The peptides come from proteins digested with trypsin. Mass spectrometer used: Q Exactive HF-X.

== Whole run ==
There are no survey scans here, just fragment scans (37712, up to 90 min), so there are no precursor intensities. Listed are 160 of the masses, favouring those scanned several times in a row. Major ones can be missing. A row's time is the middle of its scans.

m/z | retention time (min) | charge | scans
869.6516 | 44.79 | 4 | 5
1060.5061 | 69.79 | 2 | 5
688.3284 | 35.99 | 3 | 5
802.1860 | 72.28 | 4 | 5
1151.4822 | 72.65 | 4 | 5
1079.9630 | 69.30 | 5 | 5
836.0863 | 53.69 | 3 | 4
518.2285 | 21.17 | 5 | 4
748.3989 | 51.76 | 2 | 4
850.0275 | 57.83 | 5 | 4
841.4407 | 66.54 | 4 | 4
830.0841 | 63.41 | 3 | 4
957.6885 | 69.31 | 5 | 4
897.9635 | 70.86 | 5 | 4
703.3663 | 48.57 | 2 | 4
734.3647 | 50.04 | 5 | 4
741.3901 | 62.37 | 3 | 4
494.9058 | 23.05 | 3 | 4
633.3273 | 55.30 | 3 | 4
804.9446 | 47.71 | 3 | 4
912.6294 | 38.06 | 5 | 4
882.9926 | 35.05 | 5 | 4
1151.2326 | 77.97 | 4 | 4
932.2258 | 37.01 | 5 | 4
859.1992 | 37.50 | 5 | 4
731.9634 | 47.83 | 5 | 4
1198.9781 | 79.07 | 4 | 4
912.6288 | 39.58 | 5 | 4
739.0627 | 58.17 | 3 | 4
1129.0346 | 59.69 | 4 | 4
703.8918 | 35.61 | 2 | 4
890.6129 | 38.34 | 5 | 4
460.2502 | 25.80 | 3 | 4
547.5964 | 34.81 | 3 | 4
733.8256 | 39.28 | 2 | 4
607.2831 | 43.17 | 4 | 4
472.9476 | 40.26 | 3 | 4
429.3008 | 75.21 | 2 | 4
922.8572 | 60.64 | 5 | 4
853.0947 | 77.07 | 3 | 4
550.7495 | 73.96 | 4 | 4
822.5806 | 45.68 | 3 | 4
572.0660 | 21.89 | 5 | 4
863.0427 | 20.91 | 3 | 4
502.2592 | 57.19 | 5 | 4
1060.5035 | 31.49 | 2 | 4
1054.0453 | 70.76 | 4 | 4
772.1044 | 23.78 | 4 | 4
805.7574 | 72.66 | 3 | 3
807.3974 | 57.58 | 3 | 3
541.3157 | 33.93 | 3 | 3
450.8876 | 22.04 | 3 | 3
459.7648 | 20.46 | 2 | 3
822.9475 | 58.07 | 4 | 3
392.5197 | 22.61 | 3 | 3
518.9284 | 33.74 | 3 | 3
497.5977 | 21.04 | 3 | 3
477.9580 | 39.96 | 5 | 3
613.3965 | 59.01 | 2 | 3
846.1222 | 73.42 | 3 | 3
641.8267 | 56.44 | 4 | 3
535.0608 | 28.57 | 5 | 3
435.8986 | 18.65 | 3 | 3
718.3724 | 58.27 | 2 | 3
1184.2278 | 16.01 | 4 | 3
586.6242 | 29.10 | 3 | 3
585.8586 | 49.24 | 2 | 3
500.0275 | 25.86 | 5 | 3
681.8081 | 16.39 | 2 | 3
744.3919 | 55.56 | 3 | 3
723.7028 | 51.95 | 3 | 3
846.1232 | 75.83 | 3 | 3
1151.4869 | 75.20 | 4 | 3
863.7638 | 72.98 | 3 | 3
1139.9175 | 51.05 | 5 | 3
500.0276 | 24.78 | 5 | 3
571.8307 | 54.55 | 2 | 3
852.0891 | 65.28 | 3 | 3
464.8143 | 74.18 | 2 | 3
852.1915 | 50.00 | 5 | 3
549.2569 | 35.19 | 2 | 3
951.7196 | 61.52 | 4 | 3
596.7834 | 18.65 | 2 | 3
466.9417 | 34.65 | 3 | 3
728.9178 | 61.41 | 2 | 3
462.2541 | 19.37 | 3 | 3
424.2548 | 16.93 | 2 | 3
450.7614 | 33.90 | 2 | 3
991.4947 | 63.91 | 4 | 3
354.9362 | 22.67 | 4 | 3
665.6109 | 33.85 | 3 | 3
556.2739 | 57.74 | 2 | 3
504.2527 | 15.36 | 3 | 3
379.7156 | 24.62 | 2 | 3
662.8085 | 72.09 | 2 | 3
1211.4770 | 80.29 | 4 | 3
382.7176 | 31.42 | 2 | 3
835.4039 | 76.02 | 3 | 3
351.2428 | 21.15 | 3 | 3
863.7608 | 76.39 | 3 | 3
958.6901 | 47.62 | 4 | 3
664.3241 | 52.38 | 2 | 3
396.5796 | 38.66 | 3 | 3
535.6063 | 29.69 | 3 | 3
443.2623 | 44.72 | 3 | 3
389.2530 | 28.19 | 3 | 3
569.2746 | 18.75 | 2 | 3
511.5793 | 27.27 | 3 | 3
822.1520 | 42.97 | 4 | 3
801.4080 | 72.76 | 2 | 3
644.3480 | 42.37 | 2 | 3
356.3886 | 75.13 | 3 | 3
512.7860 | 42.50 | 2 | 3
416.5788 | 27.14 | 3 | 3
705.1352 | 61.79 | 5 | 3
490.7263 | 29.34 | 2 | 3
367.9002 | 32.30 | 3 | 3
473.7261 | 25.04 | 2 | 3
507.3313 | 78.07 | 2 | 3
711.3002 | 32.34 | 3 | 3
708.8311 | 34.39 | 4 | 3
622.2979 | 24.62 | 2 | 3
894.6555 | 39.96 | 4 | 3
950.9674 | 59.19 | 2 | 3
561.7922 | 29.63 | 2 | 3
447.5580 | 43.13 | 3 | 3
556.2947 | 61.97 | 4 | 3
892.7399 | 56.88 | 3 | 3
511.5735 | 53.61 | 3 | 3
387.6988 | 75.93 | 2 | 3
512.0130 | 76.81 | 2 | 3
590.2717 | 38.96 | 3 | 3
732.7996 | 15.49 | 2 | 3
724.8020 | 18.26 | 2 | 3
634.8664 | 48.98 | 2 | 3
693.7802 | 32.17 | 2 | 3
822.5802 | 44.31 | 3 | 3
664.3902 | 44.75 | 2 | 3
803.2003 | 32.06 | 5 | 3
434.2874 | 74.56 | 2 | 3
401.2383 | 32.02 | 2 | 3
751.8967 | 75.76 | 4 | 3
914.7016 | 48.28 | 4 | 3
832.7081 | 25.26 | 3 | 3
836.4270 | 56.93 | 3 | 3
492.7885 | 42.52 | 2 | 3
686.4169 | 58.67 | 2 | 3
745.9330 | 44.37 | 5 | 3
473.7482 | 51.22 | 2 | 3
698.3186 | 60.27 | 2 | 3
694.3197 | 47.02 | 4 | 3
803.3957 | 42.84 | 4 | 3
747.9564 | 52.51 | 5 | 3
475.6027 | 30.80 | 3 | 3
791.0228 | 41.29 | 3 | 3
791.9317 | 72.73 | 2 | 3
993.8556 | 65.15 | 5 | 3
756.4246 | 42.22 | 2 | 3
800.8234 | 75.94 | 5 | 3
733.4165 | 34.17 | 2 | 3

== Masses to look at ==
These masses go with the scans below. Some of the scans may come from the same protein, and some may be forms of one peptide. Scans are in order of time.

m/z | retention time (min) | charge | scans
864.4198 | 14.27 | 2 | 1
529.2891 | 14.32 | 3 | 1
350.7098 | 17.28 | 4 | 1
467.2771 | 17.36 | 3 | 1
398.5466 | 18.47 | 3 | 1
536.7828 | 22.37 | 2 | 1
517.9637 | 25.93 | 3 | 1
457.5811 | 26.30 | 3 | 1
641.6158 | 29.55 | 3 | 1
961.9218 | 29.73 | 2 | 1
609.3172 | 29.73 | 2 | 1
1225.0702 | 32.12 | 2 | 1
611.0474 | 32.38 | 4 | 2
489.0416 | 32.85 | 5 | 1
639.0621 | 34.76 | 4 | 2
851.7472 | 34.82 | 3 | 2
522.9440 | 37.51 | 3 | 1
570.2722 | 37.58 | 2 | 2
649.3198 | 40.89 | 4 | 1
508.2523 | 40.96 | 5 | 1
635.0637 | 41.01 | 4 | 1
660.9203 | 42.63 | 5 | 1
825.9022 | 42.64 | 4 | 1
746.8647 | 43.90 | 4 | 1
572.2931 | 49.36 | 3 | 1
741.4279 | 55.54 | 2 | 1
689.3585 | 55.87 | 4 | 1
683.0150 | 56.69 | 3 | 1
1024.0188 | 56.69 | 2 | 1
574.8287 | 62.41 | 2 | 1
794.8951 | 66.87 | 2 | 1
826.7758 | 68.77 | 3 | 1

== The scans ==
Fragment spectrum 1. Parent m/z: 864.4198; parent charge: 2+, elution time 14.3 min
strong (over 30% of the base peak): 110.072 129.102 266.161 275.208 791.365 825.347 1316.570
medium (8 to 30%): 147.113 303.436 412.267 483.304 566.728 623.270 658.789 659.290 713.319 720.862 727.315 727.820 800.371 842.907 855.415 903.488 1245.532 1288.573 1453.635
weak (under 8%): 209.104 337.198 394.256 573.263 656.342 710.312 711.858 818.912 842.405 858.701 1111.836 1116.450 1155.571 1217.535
Match: TGEERHDC(cam)FLAHKK, 0.99
Fragment matches: [(110.072, "H immonium"), (129.102, "y1-H2O"), (147.113, "y1"), (209.104, "internal-AH"), (266.161, "internal-HK"), (275.208, "y2"), (337.198, "internal-AHK"), (394.256, "y3-H2O"), (412.267, "y3"), (483.304, "y4"), (566.728, "b9^2+"), (573.263, "b5"), (623.270, "b10^2+"), (656.342, "y10^2+"), (658.789, "b11^2+"), (659.290, "b11^2+ isotope"), (711.858, "y11-H2O^2+"), (720.862, "y11^2+"), (727.315, "b12^2+"), (727.820, "b12^2+ isotope"), (791.365, "b13^2+"), (825.347, "b7"), (855.415, "prec-H2O^2+"), (903.488, "y7"), (1155.571, "y9"), (1217.535, "a10"), (1245.532, "b10"), (1288.573, "a11"), (1316.570, "b11"), (1453.635, "b12")]

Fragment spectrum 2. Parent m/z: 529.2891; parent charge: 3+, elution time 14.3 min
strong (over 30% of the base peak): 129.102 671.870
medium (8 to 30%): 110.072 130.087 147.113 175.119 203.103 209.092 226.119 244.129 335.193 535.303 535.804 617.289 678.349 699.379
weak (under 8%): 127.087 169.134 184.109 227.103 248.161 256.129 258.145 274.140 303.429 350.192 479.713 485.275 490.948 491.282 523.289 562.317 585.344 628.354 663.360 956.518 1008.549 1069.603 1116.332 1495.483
Match: DKSSVLEKHQVSTK, 0.99
Fragment matches: [(110.072, "H immonium"), (129.102, "y1-H2O"), (130.087, "y1-NH3"), (147.113, "y1"), (226.119, "b2-H2O"), (227.103, "b2-NH3"), (244.129, "b2"), (248.161, "y2"), (256.129, "internal-SSV-H2O"), (258.145, "internal-EK"), (274.140, "internal-SSV"), (335.193, "y3"), (350.192, "y6^2+"), (490.948, "y13^3+"), (491.282, "y13^3+ isotope"), (523.289, "prec-H2O^3+"), (535.303, "y9^2+"), (535.804, "y9^2+ isotope"), (562.317, "y5"), (628.354, "y11^2+"), (663.360, "y12-NH3^2+"), (671.870, "y12^2+"), (699.379, "y6"), (956.518, "y8"), (1069.603, "y9")]

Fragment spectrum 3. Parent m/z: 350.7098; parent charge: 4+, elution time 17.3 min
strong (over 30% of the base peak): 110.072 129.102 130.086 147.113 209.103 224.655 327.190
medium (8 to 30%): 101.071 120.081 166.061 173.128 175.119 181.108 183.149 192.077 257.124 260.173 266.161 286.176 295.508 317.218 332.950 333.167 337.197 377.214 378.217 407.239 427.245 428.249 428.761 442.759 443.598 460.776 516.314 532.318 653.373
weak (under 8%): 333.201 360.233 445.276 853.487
Match: AHKPLSIHAQGIK, 0.99
Fragment matches: [(101.071, "Q immonium"), (110.072, "H immonium"), (129.102, "y1-H2O"), (130.086, "y1-NH3"), (147.113, "y1"), (181.108, "a2"), (209.103, "b2"), (257.124, "internal-AQG"), (266.161, "internal-HK"), (295.508, "b8^3+"), (317.218, "y3"), (327.190, "y6^2+"), (332.950, "y12^4+"), (333.201, "y12^4+ isotope"), (337.197, "b3"), (427.245, "y8^2+"), (428.249, "y4-NH3"), (442.759, "b8^2+"), (443.598, "y12^3+"), (445.276, "y4"), (516.314, "y5"), (532.318, "y10^2+"), (653.373, "y6"), (853.487, "y8")]

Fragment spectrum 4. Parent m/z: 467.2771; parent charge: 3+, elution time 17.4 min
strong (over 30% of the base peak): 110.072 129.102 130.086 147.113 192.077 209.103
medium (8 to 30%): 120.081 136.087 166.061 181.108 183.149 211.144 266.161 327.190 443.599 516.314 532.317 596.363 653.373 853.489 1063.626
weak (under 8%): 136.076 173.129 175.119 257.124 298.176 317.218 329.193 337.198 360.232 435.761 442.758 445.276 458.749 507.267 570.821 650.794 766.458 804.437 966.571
The same neutral mass as scan 3, at another charge and at about the same time. Recurring here: that scan's y3, y4, y5, y6, y6^2+, y8, y10^2+ and y12^3+.
Match: AHKPLSIHAQGIK, 0.99
Fragment matches: [(110.072, "H immonium"), (129.102, "y1-H2O"), (130.086, "y1-NH3"), (147.113, "y1"), (181.108, "a2"), (183.149, "internal-PL-CO"), (209.103, "b2"), (211.144, "internal-PL"), (257.124, "internal-AQG"), (266.161, "internal-HK"), (298.176, "internal-PLS"), (317.218, "y3"), (327.190, "y6^2+"), (337.198, "b3"), (442.758, "b8^2+"), (443.599, "y12^3+"), (445.276, "y4"), (516.314, "y5"), (532.317, "y10^2+"), (570.821, "b11^2+"), (596.363, "y11^2+"), (653.373, "y6"), (766.458, "y7"), (853.489, "y8"), (966.571, "y9"), (1063.626, "y10")]

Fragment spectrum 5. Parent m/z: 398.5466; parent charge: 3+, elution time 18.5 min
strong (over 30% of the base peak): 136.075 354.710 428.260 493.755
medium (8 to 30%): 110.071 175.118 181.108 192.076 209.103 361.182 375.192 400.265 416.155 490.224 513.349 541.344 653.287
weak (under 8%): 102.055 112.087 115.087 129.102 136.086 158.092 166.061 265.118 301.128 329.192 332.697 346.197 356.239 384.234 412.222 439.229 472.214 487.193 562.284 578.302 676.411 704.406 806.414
Match: RATVIYEGER, 0.99
Fragment matches: [(102.055, "E immonium"), (112.087, "R-NH3 immonium"), (136.075, "Y immonium"), (158.092, "y1-NH3"), (175.118, "y1"), (329.192, "b3"), (361.182, "y3"), (400.265, "a4"), (428.260, "b4"), (472.214, "y4-H2O"), (490.224, "y4"), (513.349, "a5"), (541.344, "b5"), (653.287, "y5"), (676.411, "a6"), (704.406, "b6")]

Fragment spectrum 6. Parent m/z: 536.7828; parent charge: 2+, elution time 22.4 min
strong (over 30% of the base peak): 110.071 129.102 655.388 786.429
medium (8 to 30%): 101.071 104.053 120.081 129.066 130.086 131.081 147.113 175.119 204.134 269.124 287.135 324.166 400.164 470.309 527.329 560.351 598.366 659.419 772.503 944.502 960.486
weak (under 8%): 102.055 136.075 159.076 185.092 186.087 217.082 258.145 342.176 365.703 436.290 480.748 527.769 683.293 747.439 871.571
Match: GAGTMGAGPVVR, 0.99
Fragment matches: [(101.071, "a2"), (104.053, "M immonium"), (129.066, "b2"), (131.081, "internal-GT-CO"), (159.076, "internal-GT"), (175.119, "y1"), (186.087, "b3"), (269.124, "b4-H2O"), (287.135, "b4"), (400.164, "b5-H2O"), (470.309, "y4"), (527.329, "y5"), (598.366, "y6"), (655.388, "y7"), (786.429, "y8"), (944.502, "y10")]

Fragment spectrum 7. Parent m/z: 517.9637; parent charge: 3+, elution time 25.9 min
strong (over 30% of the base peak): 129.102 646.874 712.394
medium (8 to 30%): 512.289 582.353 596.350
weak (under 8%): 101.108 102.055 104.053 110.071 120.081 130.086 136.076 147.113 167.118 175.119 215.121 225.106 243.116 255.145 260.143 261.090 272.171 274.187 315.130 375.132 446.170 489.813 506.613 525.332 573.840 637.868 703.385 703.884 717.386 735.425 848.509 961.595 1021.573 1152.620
Match: KMENALIRPINPR, 0.99
Fragment matches: [(101.108, "a1"), (102.055, "E immonium"), (104.053, "M immonium"), (175.119, "y1"), (243.116, "b2-NH3"), (255.145, "y2-NH3"), (260.143, "b2"), (261.090, "internal-ME"), (272.171, "y2"), (315.130, "internal-ENA"), (375.132, "internal-MEN"), (446.170, "internal-MENA"), (489.813, "y8^2+"), (512.289, "prec-NH3^3+"), (525.332, "y9^2+"), (573.840, "y10-NH3^2+"), (582.353, "y10^2+"), (596.350, "y5"), (637.868, "y11-H2O^2+"), (646.874, "y11^2+"), (703.385, "y12-H2O^2+"), (703.884, "y12-NH3^2+"), (712.394, "y12^2+"), (735.425, "y6-NH3"), (848.509, "y7-NH3"), (961.595, "y8-NH3")]

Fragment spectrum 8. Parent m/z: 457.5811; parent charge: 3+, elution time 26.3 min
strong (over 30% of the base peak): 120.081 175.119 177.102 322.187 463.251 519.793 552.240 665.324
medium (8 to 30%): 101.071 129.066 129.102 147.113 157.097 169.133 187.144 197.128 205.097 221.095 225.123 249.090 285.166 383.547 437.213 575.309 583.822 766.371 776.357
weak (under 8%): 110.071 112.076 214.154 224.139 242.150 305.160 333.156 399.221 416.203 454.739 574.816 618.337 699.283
Match: GFQLGALDTHRR, 0.99
Fragment matches: [(101.071, "Q immonium"), (110.071, "H immonium"), (120.081, "F immonium"), (129.066, "internal-GA"), (175.119, "y1"), (177.102, "a2"), (205.097, "b2"), (214.154, "internal-QL-CO"), (242.150, "internal-QL"), (285.166, "y4^2+"), (305.160, "a3"), (333.156, "b3"), (399.221, "y6^2+"), (454.739, "y8-NH3^2+"), (463.251, "y8^2+"), (519.793, "y9^2+"), (574.816, "y10-H2O^2+"), (575.309, "y10-NH3^2+"), (583.822, "y10^2+")]

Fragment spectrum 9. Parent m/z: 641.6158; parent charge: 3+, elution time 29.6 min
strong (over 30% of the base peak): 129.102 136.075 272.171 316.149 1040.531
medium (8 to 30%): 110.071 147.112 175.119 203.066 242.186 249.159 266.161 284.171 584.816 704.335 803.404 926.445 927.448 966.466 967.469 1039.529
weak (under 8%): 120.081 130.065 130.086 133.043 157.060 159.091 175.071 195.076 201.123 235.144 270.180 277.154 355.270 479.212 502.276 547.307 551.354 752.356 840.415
Match: NPDADKSPWC(cam)YTTDPR, 0.60 / anything else, 0.40
Fragment matches: [(133.043, "C(cam) immonium"), (136.075, "Y immonium"), (159.091, "W immonium"), (175.119, "y1"), (195.076, "b2-NH3"), (272.171, "y2"), (752.356, "y6")]
Apparently also in the isolation window: SDLYVSDAFHK/2 at m/z 641.31, with y1 147.112, b2 203.066, y2 284.171, b3 316.149, b4 479.212, y4 502.276, y6 704.335, y7 803.404, y8 966.466

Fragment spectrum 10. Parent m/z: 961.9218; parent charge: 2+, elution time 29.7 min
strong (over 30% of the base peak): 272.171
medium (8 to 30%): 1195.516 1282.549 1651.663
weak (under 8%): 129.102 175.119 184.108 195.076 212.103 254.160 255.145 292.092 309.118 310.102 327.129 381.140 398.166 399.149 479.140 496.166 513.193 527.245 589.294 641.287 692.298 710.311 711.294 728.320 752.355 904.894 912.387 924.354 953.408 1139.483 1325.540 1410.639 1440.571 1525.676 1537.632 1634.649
Match: NPDADKSPWC(cam)YTTDPR, 0.99
Fragment matches: [(175.119, "y1"), (184.108, "a2"), (195.076, "b2-NH3"), (212.103, "b2"), (254.160, "y2-H2O"), (255.145, "y2-NH3"), (272.171, "y2"), (309.118, "b3-H2O"), (310.102, "b3-NH3"), (327.129, "b3"), (381.140, "b4-NH3"), (398.166, "b4"), (399.149, "internal-PDAD"), (496.166, "b5-NH3"), (513.193, "b5"), (527.245, "internal-PDADK"), (589.294, "y5"), (641.287, "b6"), (710.311, "b7-H2O"), (711.294, "b7-NH3"), (728.320, "b7"), (752.355, "y6"), (904.894, "y15^2+"), (912.387, "y7"), (953.408, "prec-NH3^2+"), (1195.516, "y9"), (1282.549, "y10"), (1410.639, "y11"), (1525.676, "y12"), (1634.649, "b14-NH3"), (1651.663, "b14")]

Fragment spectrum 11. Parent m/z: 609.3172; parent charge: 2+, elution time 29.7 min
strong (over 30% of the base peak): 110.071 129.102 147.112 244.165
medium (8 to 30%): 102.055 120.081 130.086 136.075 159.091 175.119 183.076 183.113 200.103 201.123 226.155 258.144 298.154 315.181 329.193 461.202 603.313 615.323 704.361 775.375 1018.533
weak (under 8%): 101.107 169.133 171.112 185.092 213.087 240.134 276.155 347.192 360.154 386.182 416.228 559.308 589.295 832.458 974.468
Match: AQWKTPFDPK, 0.99
Fragment matches: [(101.107, "K immonium"), (120.081, "F immonium"), (129.102, "y1-H2O"), (130.086, "y1-NH3"), (147.112, "y1"), (159.091, "W immonium"), (183.076, "b2-NH3"), (185.092, "internal-DP-CO"), (200.103, "b2"), (213.087, "internal-DP"), (226.155, "y2-H2O"), (244.165, "y2"), (315.181, "internal-WK"), (360.154, "internal-PFD"), (386.182, "b3"), (416.228, "internal-WKT"), (461.202, "internal-TPFD"), (603.313, "y5"), (615.323, "b5"), (704.361, "y6"), (832.458, "y7"), (974.468, "b8"), (1018.533, "y8")]

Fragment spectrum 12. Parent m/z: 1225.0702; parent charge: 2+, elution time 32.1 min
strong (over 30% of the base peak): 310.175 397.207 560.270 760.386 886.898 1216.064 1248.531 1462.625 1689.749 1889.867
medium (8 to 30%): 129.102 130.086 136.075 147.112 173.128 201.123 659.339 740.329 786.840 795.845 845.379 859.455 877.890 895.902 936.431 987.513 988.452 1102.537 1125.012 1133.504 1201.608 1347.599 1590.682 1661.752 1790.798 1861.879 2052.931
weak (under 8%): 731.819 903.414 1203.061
Match: SISGESGERTEDVDQVTVYSYK, 0.99
Fragment matches: [(129.102, "y1-H2O"), (130.086, "y1-NH3"), (136.075, "Y immonium"), (147.112, "y1"), (173.128, "a2"), (201.123, "b2"), (310.175, "y2"), (397.207, "y3"), (560.270, "y4"), (659.339, "y5"), (731.819, "b14^2+"), (760.386, "y6"), (786.840, "b15-H2O^2+"), (795.845, "b15^2+"), (845.379, "b16^2+"), (859.455, "y7"), (886.898, "b17-H2O^2+"), (895.902, "b17^2+"), (903.414, "b9"), (936.431, "b18-H2O^2+"), (987.513, "y8"), (1102.537, "y9"), (1125.012, "y20^2+"), (1133.504, "b11"), (1201.608, "y10"), (1216.064, "prec-H2O^2+"), (1248.531, "b12"), (1347.599, "b13"), (1462.625, "b14"), (1590.682, "b15"), (1661.752, "a16"), (1689.749, "b16"), (1790.798, "b17"), (1861.879, "a18"), (1889.867, "b18"), (2052.931, "b19")]

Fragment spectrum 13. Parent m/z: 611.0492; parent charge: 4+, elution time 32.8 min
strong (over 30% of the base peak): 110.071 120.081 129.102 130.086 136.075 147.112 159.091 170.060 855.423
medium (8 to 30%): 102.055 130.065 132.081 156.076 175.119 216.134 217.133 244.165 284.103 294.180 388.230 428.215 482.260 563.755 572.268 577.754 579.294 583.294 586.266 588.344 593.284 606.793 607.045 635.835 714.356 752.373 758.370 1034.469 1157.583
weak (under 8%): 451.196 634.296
Match: WNYRPESTHLSSKPFETSFK, 0.99
Fragment matches: [(102.055, "E immonium"), (110.071, "H immonium"), (120.081, "F immonium"), (129.102, "y1-H2O"), (130.086, "y1-NH3"), (136.075, "Y immonium"), (147.112, "y1"), (159.091, "W immonium"), (216.134, "internal-SK"), (284.103, "b2-NH3"), (294.180, "y2"), (428.215, "y7^2+"), (482.260, "y4"), (577.754, "b9-NH3^2+"), (579.294, "y10^2+"), (586.266, "b9^2+"), (606.793, "prec-NH3^4+"), (607.045, "prec-NH3^4+ isotope"), (634.296, "b10-NH3^2+"), (635.835, "y11^2+"), (714.356, "y18^3+"), (752.373, "y19^3+"), (758.370, "y6"), (855.423, "y7"), (1034.469, "b8"), (1157.583, "y10")]

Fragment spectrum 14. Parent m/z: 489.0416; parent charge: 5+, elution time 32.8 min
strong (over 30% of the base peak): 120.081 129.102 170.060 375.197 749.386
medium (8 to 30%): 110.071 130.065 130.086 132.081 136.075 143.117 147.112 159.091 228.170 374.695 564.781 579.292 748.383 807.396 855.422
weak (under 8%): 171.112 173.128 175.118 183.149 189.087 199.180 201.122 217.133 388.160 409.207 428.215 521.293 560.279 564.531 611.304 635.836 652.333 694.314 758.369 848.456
Same neutral mass as scan 13, in a different charge state and at about the same time. Shared peaks include scan 13's y1, y6, y7, y7^2+, y10^2+ and y11^2+.
Match: WNYRPESTHLSSKPFETSFK, 0.90
Fragment matches: [(110.071, "H immonium"), (120.081, "F immonium"), (129.102, "y1-H2O"), (130.086, "y1-NH3"), (136.075, "Y immonium"), (147.112, "y1"), (159.091, "W immonium"), (428.215, "y7^2+"), (579.292, "y10^2+"), (611.304, "y5"), (635.836, "y11^2+"), (758.369, "y6"), (855.422, "y7")]

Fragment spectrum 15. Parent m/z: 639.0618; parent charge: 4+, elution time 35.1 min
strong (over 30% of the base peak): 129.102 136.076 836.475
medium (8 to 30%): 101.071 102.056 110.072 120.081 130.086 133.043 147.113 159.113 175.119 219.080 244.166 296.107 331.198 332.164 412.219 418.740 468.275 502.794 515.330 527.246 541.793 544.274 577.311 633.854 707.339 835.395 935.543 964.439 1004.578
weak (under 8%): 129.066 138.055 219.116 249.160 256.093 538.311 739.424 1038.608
Match: KSVDNYQEC(cam)YLAM(ox)VPSHAVVAR, 0.99
Fragment matches: [(101.071, "Q immonium"), (102.056, "E immonium"), (110.072, "H immonium"), (133.043, "C(cam) immonium"), (136.076, "Y immonium"), (175.119, "y1"), (219.080, "internal-AM(ox)"), (332.164, "internal-LAM(ox)"), (412.219, "b4-H2O"), (418.740, "y8^2+"), (468.275, "y9^2+"), (515.330, "y5"), (527.246, "b5-NH3"), (541.793, "y10^2+"), (544.274, "b5"), (577.311, "y11^2+"), (633.854, "y12^2+"), (707.339, "b6"), (739.424, "y7"), (835.395, "b7"), (836.475, "y8"), (935.543, "y9"), (964.439, "b8")]

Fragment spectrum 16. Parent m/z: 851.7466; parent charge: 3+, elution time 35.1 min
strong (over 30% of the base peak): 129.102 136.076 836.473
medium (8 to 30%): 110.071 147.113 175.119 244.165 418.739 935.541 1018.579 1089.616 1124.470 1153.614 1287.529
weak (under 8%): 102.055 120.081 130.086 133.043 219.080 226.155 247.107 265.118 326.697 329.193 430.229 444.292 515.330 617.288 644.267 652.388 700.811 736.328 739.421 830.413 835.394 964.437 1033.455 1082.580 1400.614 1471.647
Same neutral mass as scan 15, in a different charge state and at about the same time. Shared peaks include scan 15's b7, b8, y1, y5, y7, y8, y8^2+ and y9.
Match: KSVDNYQEC(cam)YLAM(ox)VPSHAVVAR, 0.99
Fragment matches: [(102.055, "E immonium"), (110.071, "H immonium"), (133.043, "C(cam) immonium"), (136.076, "Y immonium"), (175.119, "y1"), (219.080, "internal-AM(ox)"), (326.697, "y6^2+"), (418.739, "y8^2+"), (430.229, "b4"), (444.292, "y4"), (515.330, "y5"), (644.267, "b10^2+"), (652.388, "y6"), (700.811, "b11^2+"), (736.328, "b12^2+"), (739.421, "y7"), (830.413, "prec-CH4SO^3+"), (835.394, "b7"), (836.473, "y8"), (935.541, "y9"), (964.437, "b8"), (1018.579, "y10-CH4SO"), (1082.580, "y10"), (1089.616, "y11-CH4SO"), (1124.470, "b9"), (1153.614, "y11"), (1287.529, "b10"), (1400.614, "b11"), (1471.647, "b12")]

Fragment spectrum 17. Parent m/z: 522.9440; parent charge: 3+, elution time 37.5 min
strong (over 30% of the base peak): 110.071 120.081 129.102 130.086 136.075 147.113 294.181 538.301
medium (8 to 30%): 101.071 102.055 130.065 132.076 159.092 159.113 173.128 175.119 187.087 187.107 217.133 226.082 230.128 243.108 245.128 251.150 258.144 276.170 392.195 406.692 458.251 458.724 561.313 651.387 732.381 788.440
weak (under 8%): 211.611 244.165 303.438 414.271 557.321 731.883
Match: NQNAHTIHLPFFK, 0.99
Fragment matches: [(101.071, "Q immonium"), (110.071, "H immonium"), (120.081, "F immonium"), (129.102, "y1-H2O"), (130.086, "y1-NH3"), (147.113, "y1"), (217.133, "internal-PF-CO"), (226.082, "b2-NH3"), (243.108, "b2"), (245.128, "internal-PF"), (251.150, "internal-IH"), (276.170, "y2-H2O"), (294.181, "y2"), (392.195, "internal-PFF"), (458.724, "b8^2+"), (538.301, "y4"), (561.313, "y9-H2O^2+"), (651.387, "y5"), (788.440, "y6")]

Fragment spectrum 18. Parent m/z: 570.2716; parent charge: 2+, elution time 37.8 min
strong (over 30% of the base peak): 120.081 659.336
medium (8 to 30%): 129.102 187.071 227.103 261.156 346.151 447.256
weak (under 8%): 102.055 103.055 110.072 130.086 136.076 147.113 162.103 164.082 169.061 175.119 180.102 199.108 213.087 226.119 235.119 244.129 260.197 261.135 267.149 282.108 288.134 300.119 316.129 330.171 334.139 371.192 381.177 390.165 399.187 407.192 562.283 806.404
Match: EGFFPDSVNK, 0.99
Fragment matches: [(102.055, "a1"), (120.081, "F immonium"), (129.102, "y1-H2O"), (130.086, "y1-NH3"), (147.113, "y1"), (169.061, "b2-H2O"), (187.071, "b2"), (213.087, "internal-PD"), (244.129, "y2-NH3"), (261.156, "y2"), (282.108, "internal-PDS-H2O"), (300.119, "internal-PDS"), (316.129, "b3-H2O"), (330.171, "y6^2+"), (334.139, "b3"), (399.187, "internal-PDSV"), (447.256, "y4"), (562.283, "y5"), (659.336, "y6"), (806.404, "y7")]

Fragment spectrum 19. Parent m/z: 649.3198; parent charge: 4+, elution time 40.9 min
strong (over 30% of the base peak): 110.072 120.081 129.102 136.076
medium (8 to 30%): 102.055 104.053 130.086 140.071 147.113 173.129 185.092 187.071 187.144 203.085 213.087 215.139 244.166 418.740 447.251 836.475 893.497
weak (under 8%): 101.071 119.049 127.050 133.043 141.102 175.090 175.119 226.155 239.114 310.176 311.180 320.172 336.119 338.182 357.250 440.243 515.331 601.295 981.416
Match: KSVD(cam)NYQEC(cam)YLAMVPSHAVVAR, 0.20 / K(cam)SVDNYQEC(cam)YLAMVPSHAVVAR, 0.10 / anything else, 0.70
The fragments leave the site open.
Fragment matches, assuming the first: [(101.071, "Q immonium"), (102.055, "E immonium"), (104.053, "M immonium"), (110.072, "H immonium"), (133.043, "C(cam) immonium"), (136.076, "Y immonium"), (175.119, "y1"), (418.740, "y8^2+"), (515.331, "y5"), (601.295, "b5"), (836.475, "y8")]

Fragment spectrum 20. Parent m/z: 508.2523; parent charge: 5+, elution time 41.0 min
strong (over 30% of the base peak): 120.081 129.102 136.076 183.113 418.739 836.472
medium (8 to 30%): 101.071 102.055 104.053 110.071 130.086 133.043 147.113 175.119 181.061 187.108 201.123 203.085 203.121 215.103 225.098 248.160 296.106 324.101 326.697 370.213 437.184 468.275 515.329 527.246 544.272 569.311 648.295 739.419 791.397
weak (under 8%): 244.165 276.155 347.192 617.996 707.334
Relative to scan 16, the neutral mass is about 15.99 Da lighter. The peaks in common include that scan's y1, y5, y6^2+, y7, y8 and y8^2+.
Match: KSVDNYQEC(cam)YLAMVPSHAVVAR, 0.90
Fragment matches: [(101.071, "Q immonium"), (102.055, "E immonium"), (104.053, "M immonium"), (110.071, "H immonium"), (133.043, "C(cam) immonium"), (136.076, "Y immonium"), (175.119, "y1"), (187.108, "internal-SV"), (203.085, "internal-AM"), (215.103, "internal-VD"), (225.098, "internal-SH"), (296.106, "internal-C(cam)Y-CO"), (324.101, "internal-C(cam)Y"), (326.697, "y6^2+"), (370.213, "y7^2+"), (418.739, "y8^2+"), (437.184, "internal-C(cam)YL"), (468.275, "y9^2+"), (515.329, "y5"), (527.246, "b5-NH3"), (544.272, "b5"), (569.311, "y11^2+"), (707.334, "b6"), (739.419, "y7"), (836.472, "y8")]

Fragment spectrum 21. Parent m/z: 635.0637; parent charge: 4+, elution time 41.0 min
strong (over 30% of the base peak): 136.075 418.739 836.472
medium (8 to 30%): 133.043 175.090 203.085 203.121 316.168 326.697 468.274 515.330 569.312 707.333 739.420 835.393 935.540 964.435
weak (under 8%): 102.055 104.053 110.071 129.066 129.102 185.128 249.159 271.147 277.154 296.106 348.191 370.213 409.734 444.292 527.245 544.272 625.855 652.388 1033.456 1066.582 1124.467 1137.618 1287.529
The same neutral mass as scan 20, in a different charge state and at about the same time. The peaks in common include that scan's y5, y6^2+, y7, y7^2+, y8, y8^2+, y9^2+ and y11^2+.
Match: KSVDNYQEC(cam)YLAMVPSHAVVAR, 0.99
Fragment matches: [(102.055, "E immonium"), (104.053, "M immonium"), (110.071, "H immonium"), (133.043, "C(cam) immonium"), (136.075, "Y immonium"), (175.090, "internal-AM-CO"), (185.128, "internal-LA"), (203.085, "internal-AM"), (249.159, "internal-YL-CO"), (277.154, "internal-YL"), (316.168, "internal-LAM"), (326.697, "y6^2+"), (348.191, "internal-YLA"), (370.213, "y7^2+"), (409.734, "y8-H2O^2+"), (418.739, "y8^2+"), (444.292, "y4"), (468.274, "y9^2+"), (515.330, "y5"), (527.245, "b5-NH3"), (544.272, "b5"), (569.312, "y11^2+"), (625.855, "y12^2+"), (652.388, "y6"), (707.333, "b6"), (739.420, "y7"), (835.393, "b7"), (836.472, "y8"), (935.540, "y9"), (964.435, "b8"), (1066.582, "y10"), (1124.467, "b9"), (1137.618, "y11"), (1287.529, "b10")]

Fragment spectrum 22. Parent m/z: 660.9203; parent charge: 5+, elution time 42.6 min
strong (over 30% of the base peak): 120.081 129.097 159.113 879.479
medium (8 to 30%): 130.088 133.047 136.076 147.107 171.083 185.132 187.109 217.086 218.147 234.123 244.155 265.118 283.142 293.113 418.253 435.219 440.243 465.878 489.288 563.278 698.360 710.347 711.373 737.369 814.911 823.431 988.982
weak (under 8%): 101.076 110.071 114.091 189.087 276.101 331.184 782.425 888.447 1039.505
Match: YEVEHC(cam)LDNKVGLNFSPGQSFPASQAHLR, 0.60 / anything else, 0.40
Fragment matches: [(110.071, "H immonium"), (120.081, "F immonium"), (136.076, "Y immonium"), (265.118, "a2"), (283.142, "internal-PGQ"), (293.113, "b2"), (440.243, "y8^2+"), (698.360, "y13^2+"), (782.425, "y7"), (879.479, "y8")]

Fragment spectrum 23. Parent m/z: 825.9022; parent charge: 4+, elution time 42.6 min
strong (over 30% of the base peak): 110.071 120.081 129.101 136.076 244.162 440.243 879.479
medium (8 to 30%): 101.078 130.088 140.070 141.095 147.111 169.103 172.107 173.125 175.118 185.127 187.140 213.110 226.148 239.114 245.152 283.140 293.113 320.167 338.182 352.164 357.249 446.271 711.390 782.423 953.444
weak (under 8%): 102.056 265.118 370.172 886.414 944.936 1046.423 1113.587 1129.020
Match: YEVEHC(cam)LDNKVGLNFSPGQSFPASQAHLR, 0.90
Fragment matches: [(102.056, "E immonium"), (110.071, "H immonium"), (120.081, "F immonium"), (136.076, "Y immonium"), (175.118, "y1"), (265.118, "a2"), (283.140, "internal-PGQ"), (293.113, "b2"), (370.172, "internal-SPGQ"), (440.243, "y8^2+"), (711.390, "y6"), (782.423, "y7"), (879.479, "y8"), (944.936, "b16-NH3^2+"), (953.444, "b16^2+"), (1046.423, "b8"), (1113.587, "y10"), (1129.020, "b20-H2O^2+")]

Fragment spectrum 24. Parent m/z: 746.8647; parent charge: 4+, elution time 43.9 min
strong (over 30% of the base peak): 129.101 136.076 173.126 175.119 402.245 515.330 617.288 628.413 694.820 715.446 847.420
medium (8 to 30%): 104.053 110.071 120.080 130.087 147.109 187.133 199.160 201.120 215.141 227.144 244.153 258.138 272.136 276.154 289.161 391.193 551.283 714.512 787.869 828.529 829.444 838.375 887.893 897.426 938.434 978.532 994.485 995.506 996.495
Match: LTESEHTVVLTVTGEPC(cam)HFPFQYHR, 0.90
Fragment matches: [(110.071, "H immonium"), (120.080, "F immonium"), (136.076, "Y immonium"), (175.119, "y1"), (215.141, "b2"), (694.820, "y10^2+"), (838.375, "y13^2+"), (847.420, "y6"), (897.426, "b8"), (938.434, "y15^2+"), (994.485, "y7"), (996.495, "b9")]

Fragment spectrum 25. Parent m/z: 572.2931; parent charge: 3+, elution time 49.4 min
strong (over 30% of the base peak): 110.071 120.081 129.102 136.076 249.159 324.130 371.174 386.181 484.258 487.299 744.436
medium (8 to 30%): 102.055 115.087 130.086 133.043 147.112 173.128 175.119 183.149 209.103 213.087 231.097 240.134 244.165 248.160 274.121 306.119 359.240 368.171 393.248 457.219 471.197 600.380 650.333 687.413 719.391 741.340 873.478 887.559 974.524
Match: PIC(cam)LPC(cam)TEGSIQALR, 0.99
Fragment matches: [(102.055, "E immonium"), (133.043, "C(cam) immonium"), (175.119, "y1"), (183.149, "a2"), (359.240, "y3"), (371.174, "b3"), (484.258, "b4"), (487.299, "y4"), (600.380, "y5"), (687.413, "y6"), (741.340, "b6"), (744.436, "y7"), (873.478, "y8"), (974.524, "y9")]

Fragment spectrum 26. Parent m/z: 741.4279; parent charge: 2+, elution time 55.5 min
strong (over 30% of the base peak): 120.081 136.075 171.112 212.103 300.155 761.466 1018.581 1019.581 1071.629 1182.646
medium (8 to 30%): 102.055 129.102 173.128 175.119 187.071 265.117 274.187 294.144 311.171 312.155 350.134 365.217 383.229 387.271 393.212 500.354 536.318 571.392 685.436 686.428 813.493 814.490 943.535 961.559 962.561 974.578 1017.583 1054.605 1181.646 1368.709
Match: (pyro)-QVTVPNVPIRFTK, 0.90
Fragment matches: [(120.081, "F immonium"), (129.102, "y1-H2O"), (294.144, "b3-H2O"), (311.171, "internal-VPN"), (312.155, "b3"), (393.212, "b4-H2O"), (536.318, "y9^2+"), (761.466, "y6"), (974.578, "y8"), (1054.605, "y9-NH3"), (1071.629, "y9")]
Apparently also in the isolation window: LGEYGFQNALIVR/2 at m/z 740.40, with b2 171.112, y1 175.119, y2 274.187, b3 300.155, y3 387.271, y4 500.354, y5 571.392, y6 685.436, y7 813.493, y9 1017.583

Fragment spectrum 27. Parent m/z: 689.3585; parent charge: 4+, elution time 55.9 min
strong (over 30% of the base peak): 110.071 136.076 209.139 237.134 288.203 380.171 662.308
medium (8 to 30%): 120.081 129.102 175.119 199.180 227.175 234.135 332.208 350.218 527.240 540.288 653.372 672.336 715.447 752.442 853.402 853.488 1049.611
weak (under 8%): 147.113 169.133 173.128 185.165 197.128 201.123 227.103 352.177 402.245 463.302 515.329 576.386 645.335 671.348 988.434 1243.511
Match: HVIIIMTDGLHN(deam)MGGDPVTVIHDIR, 0.75 / anything else, 0.25
Fragment matches: [(110.071, "H immonium"), (175.119, "y1"), (209.139, "a2"), (237.134, "b2"), (288.203, "y2"), (332.208, "b3-H2O"), (350.218, "b3"), (463.302, "b4"), (540.288, "y4"), (576.386, "b5"), (653.372, "y5"), (752.442, "y6"), (853.402, "b16^2+"), (853.488, "y7"), (1049.611, "y9")]

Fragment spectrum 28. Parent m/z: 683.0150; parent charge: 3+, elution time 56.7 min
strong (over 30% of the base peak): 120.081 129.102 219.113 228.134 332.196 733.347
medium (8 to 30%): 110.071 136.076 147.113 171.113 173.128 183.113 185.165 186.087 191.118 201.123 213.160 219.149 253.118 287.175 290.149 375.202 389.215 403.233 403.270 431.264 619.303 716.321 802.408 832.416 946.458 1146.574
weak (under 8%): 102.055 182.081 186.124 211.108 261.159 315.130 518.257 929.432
Match: INFLGQEVSLNVNTENQK, 0.90
Fragment matches: [(102.055, "E immonium"), (120.081, "F immonium"), (129.102, "y1-H2O"), (147.113, "y1"), (211.108, "b2-NH3"), (228.134, "b2"), (315.130, "internal-GQE"), (375.202, "b3"), (389.215, "y3"), (518.257, "y4"), (619.303, "y5"), (716.321, "y6-NH3"), (733.347, "y6"), (802.408, "b7"), (832.416, "y7"), (929.432, "y8-NH3"), (946.458, "y8"), (1146.574, "y10")]

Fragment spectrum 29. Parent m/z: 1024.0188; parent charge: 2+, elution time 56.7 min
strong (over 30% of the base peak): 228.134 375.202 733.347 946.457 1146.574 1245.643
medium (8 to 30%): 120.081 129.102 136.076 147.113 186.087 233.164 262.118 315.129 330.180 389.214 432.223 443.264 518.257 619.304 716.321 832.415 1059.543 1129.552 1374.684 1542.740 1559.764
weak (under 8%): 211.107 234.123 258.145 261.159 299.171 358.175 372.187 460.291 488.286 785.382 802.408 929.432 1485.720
Same neutral mass as scan 28, at another charge and at about the same time. Recurring here: scan 28's y1, y3, y4, y5, y6, y7, y8 and y10.
Match: INFLGQEVSLNVNTENQK, 0.90
Fragment matches: [(120.081, "F immonium"), (129.102, "y1-H2O"), (147.113, "y1"), (186.087, "internal-GQ"), (211.107, "b2-NH3"), (228.134, "b2"), (233.164, "internal-FL-CO"), (234.123, "internal-NF-CO"), (258.145, "y2-NH3"), (261.159, "internal-FL"), (262.118, "internal-NF"), (299.171, "internal-LGQ"), (315.129, "internal-GQE"), (358.175, "b3-NH3"), (372.187, "y3-NH3"), (375.202, "b3"), (389.214, "y3"), (432.223, "internal-NFLG"), (460.291, "a4"), (488.286, "b4"), (518.257, "y4"), (619.304, "y5"), (716.321, "y6-NH3"), (733.347, "y6"), (785.382, "b7-NH3"), (802.408, "b7"), (832.415, "y7"), (929.432, "y8-NH3"), (946.457, "y8"), (1059.543, "y9"), (1129.552, "y10-NH3"), (1146.574, "y10"), (1245.643, "y11"), (1374.684, "y12"), (1485.720, "y13-NH3"), (1542.740, "y14-NH3"), (1559.764, "y14")]

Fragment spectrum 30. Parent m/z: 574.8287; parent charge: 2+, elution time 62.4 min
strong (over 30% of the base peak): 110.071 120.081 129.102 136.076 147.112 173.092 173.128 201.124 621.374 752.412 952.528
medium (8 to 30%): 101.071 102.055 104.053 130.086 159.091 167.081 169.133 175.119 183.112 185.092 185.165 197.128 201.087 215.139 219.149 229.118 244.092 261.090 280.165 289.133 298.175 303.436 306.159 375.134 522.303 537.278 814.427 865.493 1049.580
Match: VPSLMVSFLR, 0.99
Fragment matches: [(104.053, "M immonium"), (120.081, "F immonium"), (169.133, "a2"), (175.119, "y1"), (197.128, "b2"), (280.165, "internal-PSL-H2O"), (298.175, "internal-PSL"), (522.303, "y4"), (621.374, "y5"), (752.412, "y6"), (865.493, "y7"), (952.528, "y8"), (1049.580, "y9")]

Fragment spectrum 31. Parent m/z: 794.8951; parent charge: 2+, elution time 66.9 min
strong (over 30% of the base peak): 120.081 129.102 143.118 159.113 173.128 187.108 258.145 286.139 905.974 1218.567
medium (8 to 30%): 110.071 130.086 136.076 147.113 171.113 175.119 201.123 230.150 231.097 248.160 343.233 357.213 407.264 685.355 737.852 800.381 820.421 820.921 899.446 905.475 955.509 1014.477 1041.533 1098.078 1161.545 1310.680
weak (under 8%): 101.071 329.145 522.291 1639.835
Match: SLGIGFDVDYDFLK, 0.99
Fragment matches: [(120.081, "F immonium"), (129.102, "y1-H2O"), (130.086, "y1-NH3"), (136.076, "Y immonium"), (147.113, "y1"), (173.128, "a2"), (201.123, "b2"), (230.150, "a3"), (258.145, "b3"), (407.264, "y3"), (522.291, "y4"), (685.355, "y5"), (800.381, "y6"), (899.446, "y7"), (1014.477, "y8"), (1161.545, "y9"), (1218.567, "y10")]

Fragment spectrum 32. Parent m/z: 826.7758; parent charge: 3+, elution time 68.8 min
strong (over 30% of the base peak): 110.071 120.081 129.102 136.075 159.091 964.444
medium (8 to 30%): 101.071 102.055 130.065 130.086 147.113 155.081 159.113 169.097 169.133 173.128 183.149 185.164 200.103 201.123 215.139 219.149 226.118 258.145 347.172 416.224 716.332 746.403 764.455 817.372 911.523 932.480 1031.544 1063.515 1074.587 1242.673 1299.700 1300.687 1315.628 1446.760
Match: ITKTSSQWVFGPAYFVEYLIK selected as M+1, 0.99
Fragment matches: [(101.071, "Q immonium"), (102.055, "E immonium"), (120.081, "F immonium"), (129.102, "y1-H2O"), (130.086, "y1-NH3"), (136.075, "Y immonium"), (147.113, "y1"), (155.081, "internal-GP"), (159.091, "W immonium"), (169.097, "internal-PA"), (215.139, "b2"), (226.118, "internal-GPA"), (746.403, "b7"), (764.455, "y6"), (911.523, "y7"), (932.480, "b8"), (1031.544, "b9"), (1074.587, "y8"), (1242.673, "y10"), (1299.700, "y11"), (1446.760, "y12")]

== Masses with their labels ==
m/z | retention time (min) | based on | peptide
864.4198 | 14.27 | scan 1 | TGEERHDC(cam)FLAHKK
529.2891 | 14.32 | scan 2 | DKSSVLEKHQVSTK
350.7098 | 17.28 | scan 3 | AHKPLSIHAQGIK
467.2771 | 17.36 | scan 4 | AHKPLSIHAQGIK
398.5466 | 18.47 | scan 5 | RATVIYEGER
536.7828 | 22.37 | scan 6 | GAGTMGAGPVVR
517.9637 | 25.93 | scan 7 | KMENALIRPINPR
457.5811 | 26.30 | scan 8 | GFQLGALDTHRR
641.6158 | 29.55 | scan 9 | NPDADKSPWC(cam)YTTDPR (uncertain)
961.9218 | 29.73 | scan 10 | NPDADKSPWC(cam)YTTDPR
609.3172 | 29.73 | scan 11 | AQWKTPFDPK
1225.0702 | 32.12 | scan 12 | SISGESGERTEDVDQVTVYSYK
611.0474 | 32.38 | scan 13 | WNYRPESTHLSSKPFETSFK
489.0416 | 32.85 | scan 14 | WNYRPESTHLSSKPFETSFK
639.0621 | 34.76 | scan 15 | KSVDNYQEC(cam)YLAM(ox)VPSHAVVAR
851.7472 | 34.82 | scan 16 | KSVDNYQEC(cam)YLAM(ox)VPSHAVVAR
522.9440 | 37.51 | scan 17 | NQNAHTIHLPFFK
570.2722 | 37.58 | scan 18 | EGFFPDSVNK
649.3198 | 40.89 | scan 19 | KSVD(cam)NYQEC(cam)YLAMVPSHAVVAR (only a guess)
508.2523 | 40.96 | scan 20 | KSVDNYQEC(cam)YLAMVPSHAVVAR
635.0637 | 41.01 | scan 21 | KSVDNYQEC(cam)YLAMVPSHAVVAR
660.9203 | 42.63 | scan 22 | YEVEHC(cam)LDNKVGLNFSPGQSFPASQAHLR (uncertain)
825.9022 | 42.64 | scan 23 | YEVEHC(cam)LDNKVGLNFSPGQSFPASQAHLR
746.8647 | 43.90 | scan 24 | LTESEHTVVLTVTGEPC(cam)HFPFQYHR
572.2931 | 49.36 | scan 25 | PIC(cam)LPC(cam)TEGSIQALR
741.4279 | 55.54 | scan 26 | (pyro)-QVTVPNVPIRFTK
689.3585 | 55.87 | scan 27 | HVIIIMTDGLHN(deam)MGGDPVTVIHDIR (uncertain)
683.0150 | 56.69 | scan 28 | INFLGQEVSLNVNTENQK
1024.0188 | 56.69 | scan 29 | INFLGQEVSLNVNTENQK
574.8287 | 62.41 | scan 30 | VPSLMVSFLR
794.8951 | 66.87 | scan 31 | SLGIGFDVDYDFLK
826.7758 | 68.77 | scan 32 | ITKTSSQWVFGPAYFVEYLIK selected as M+1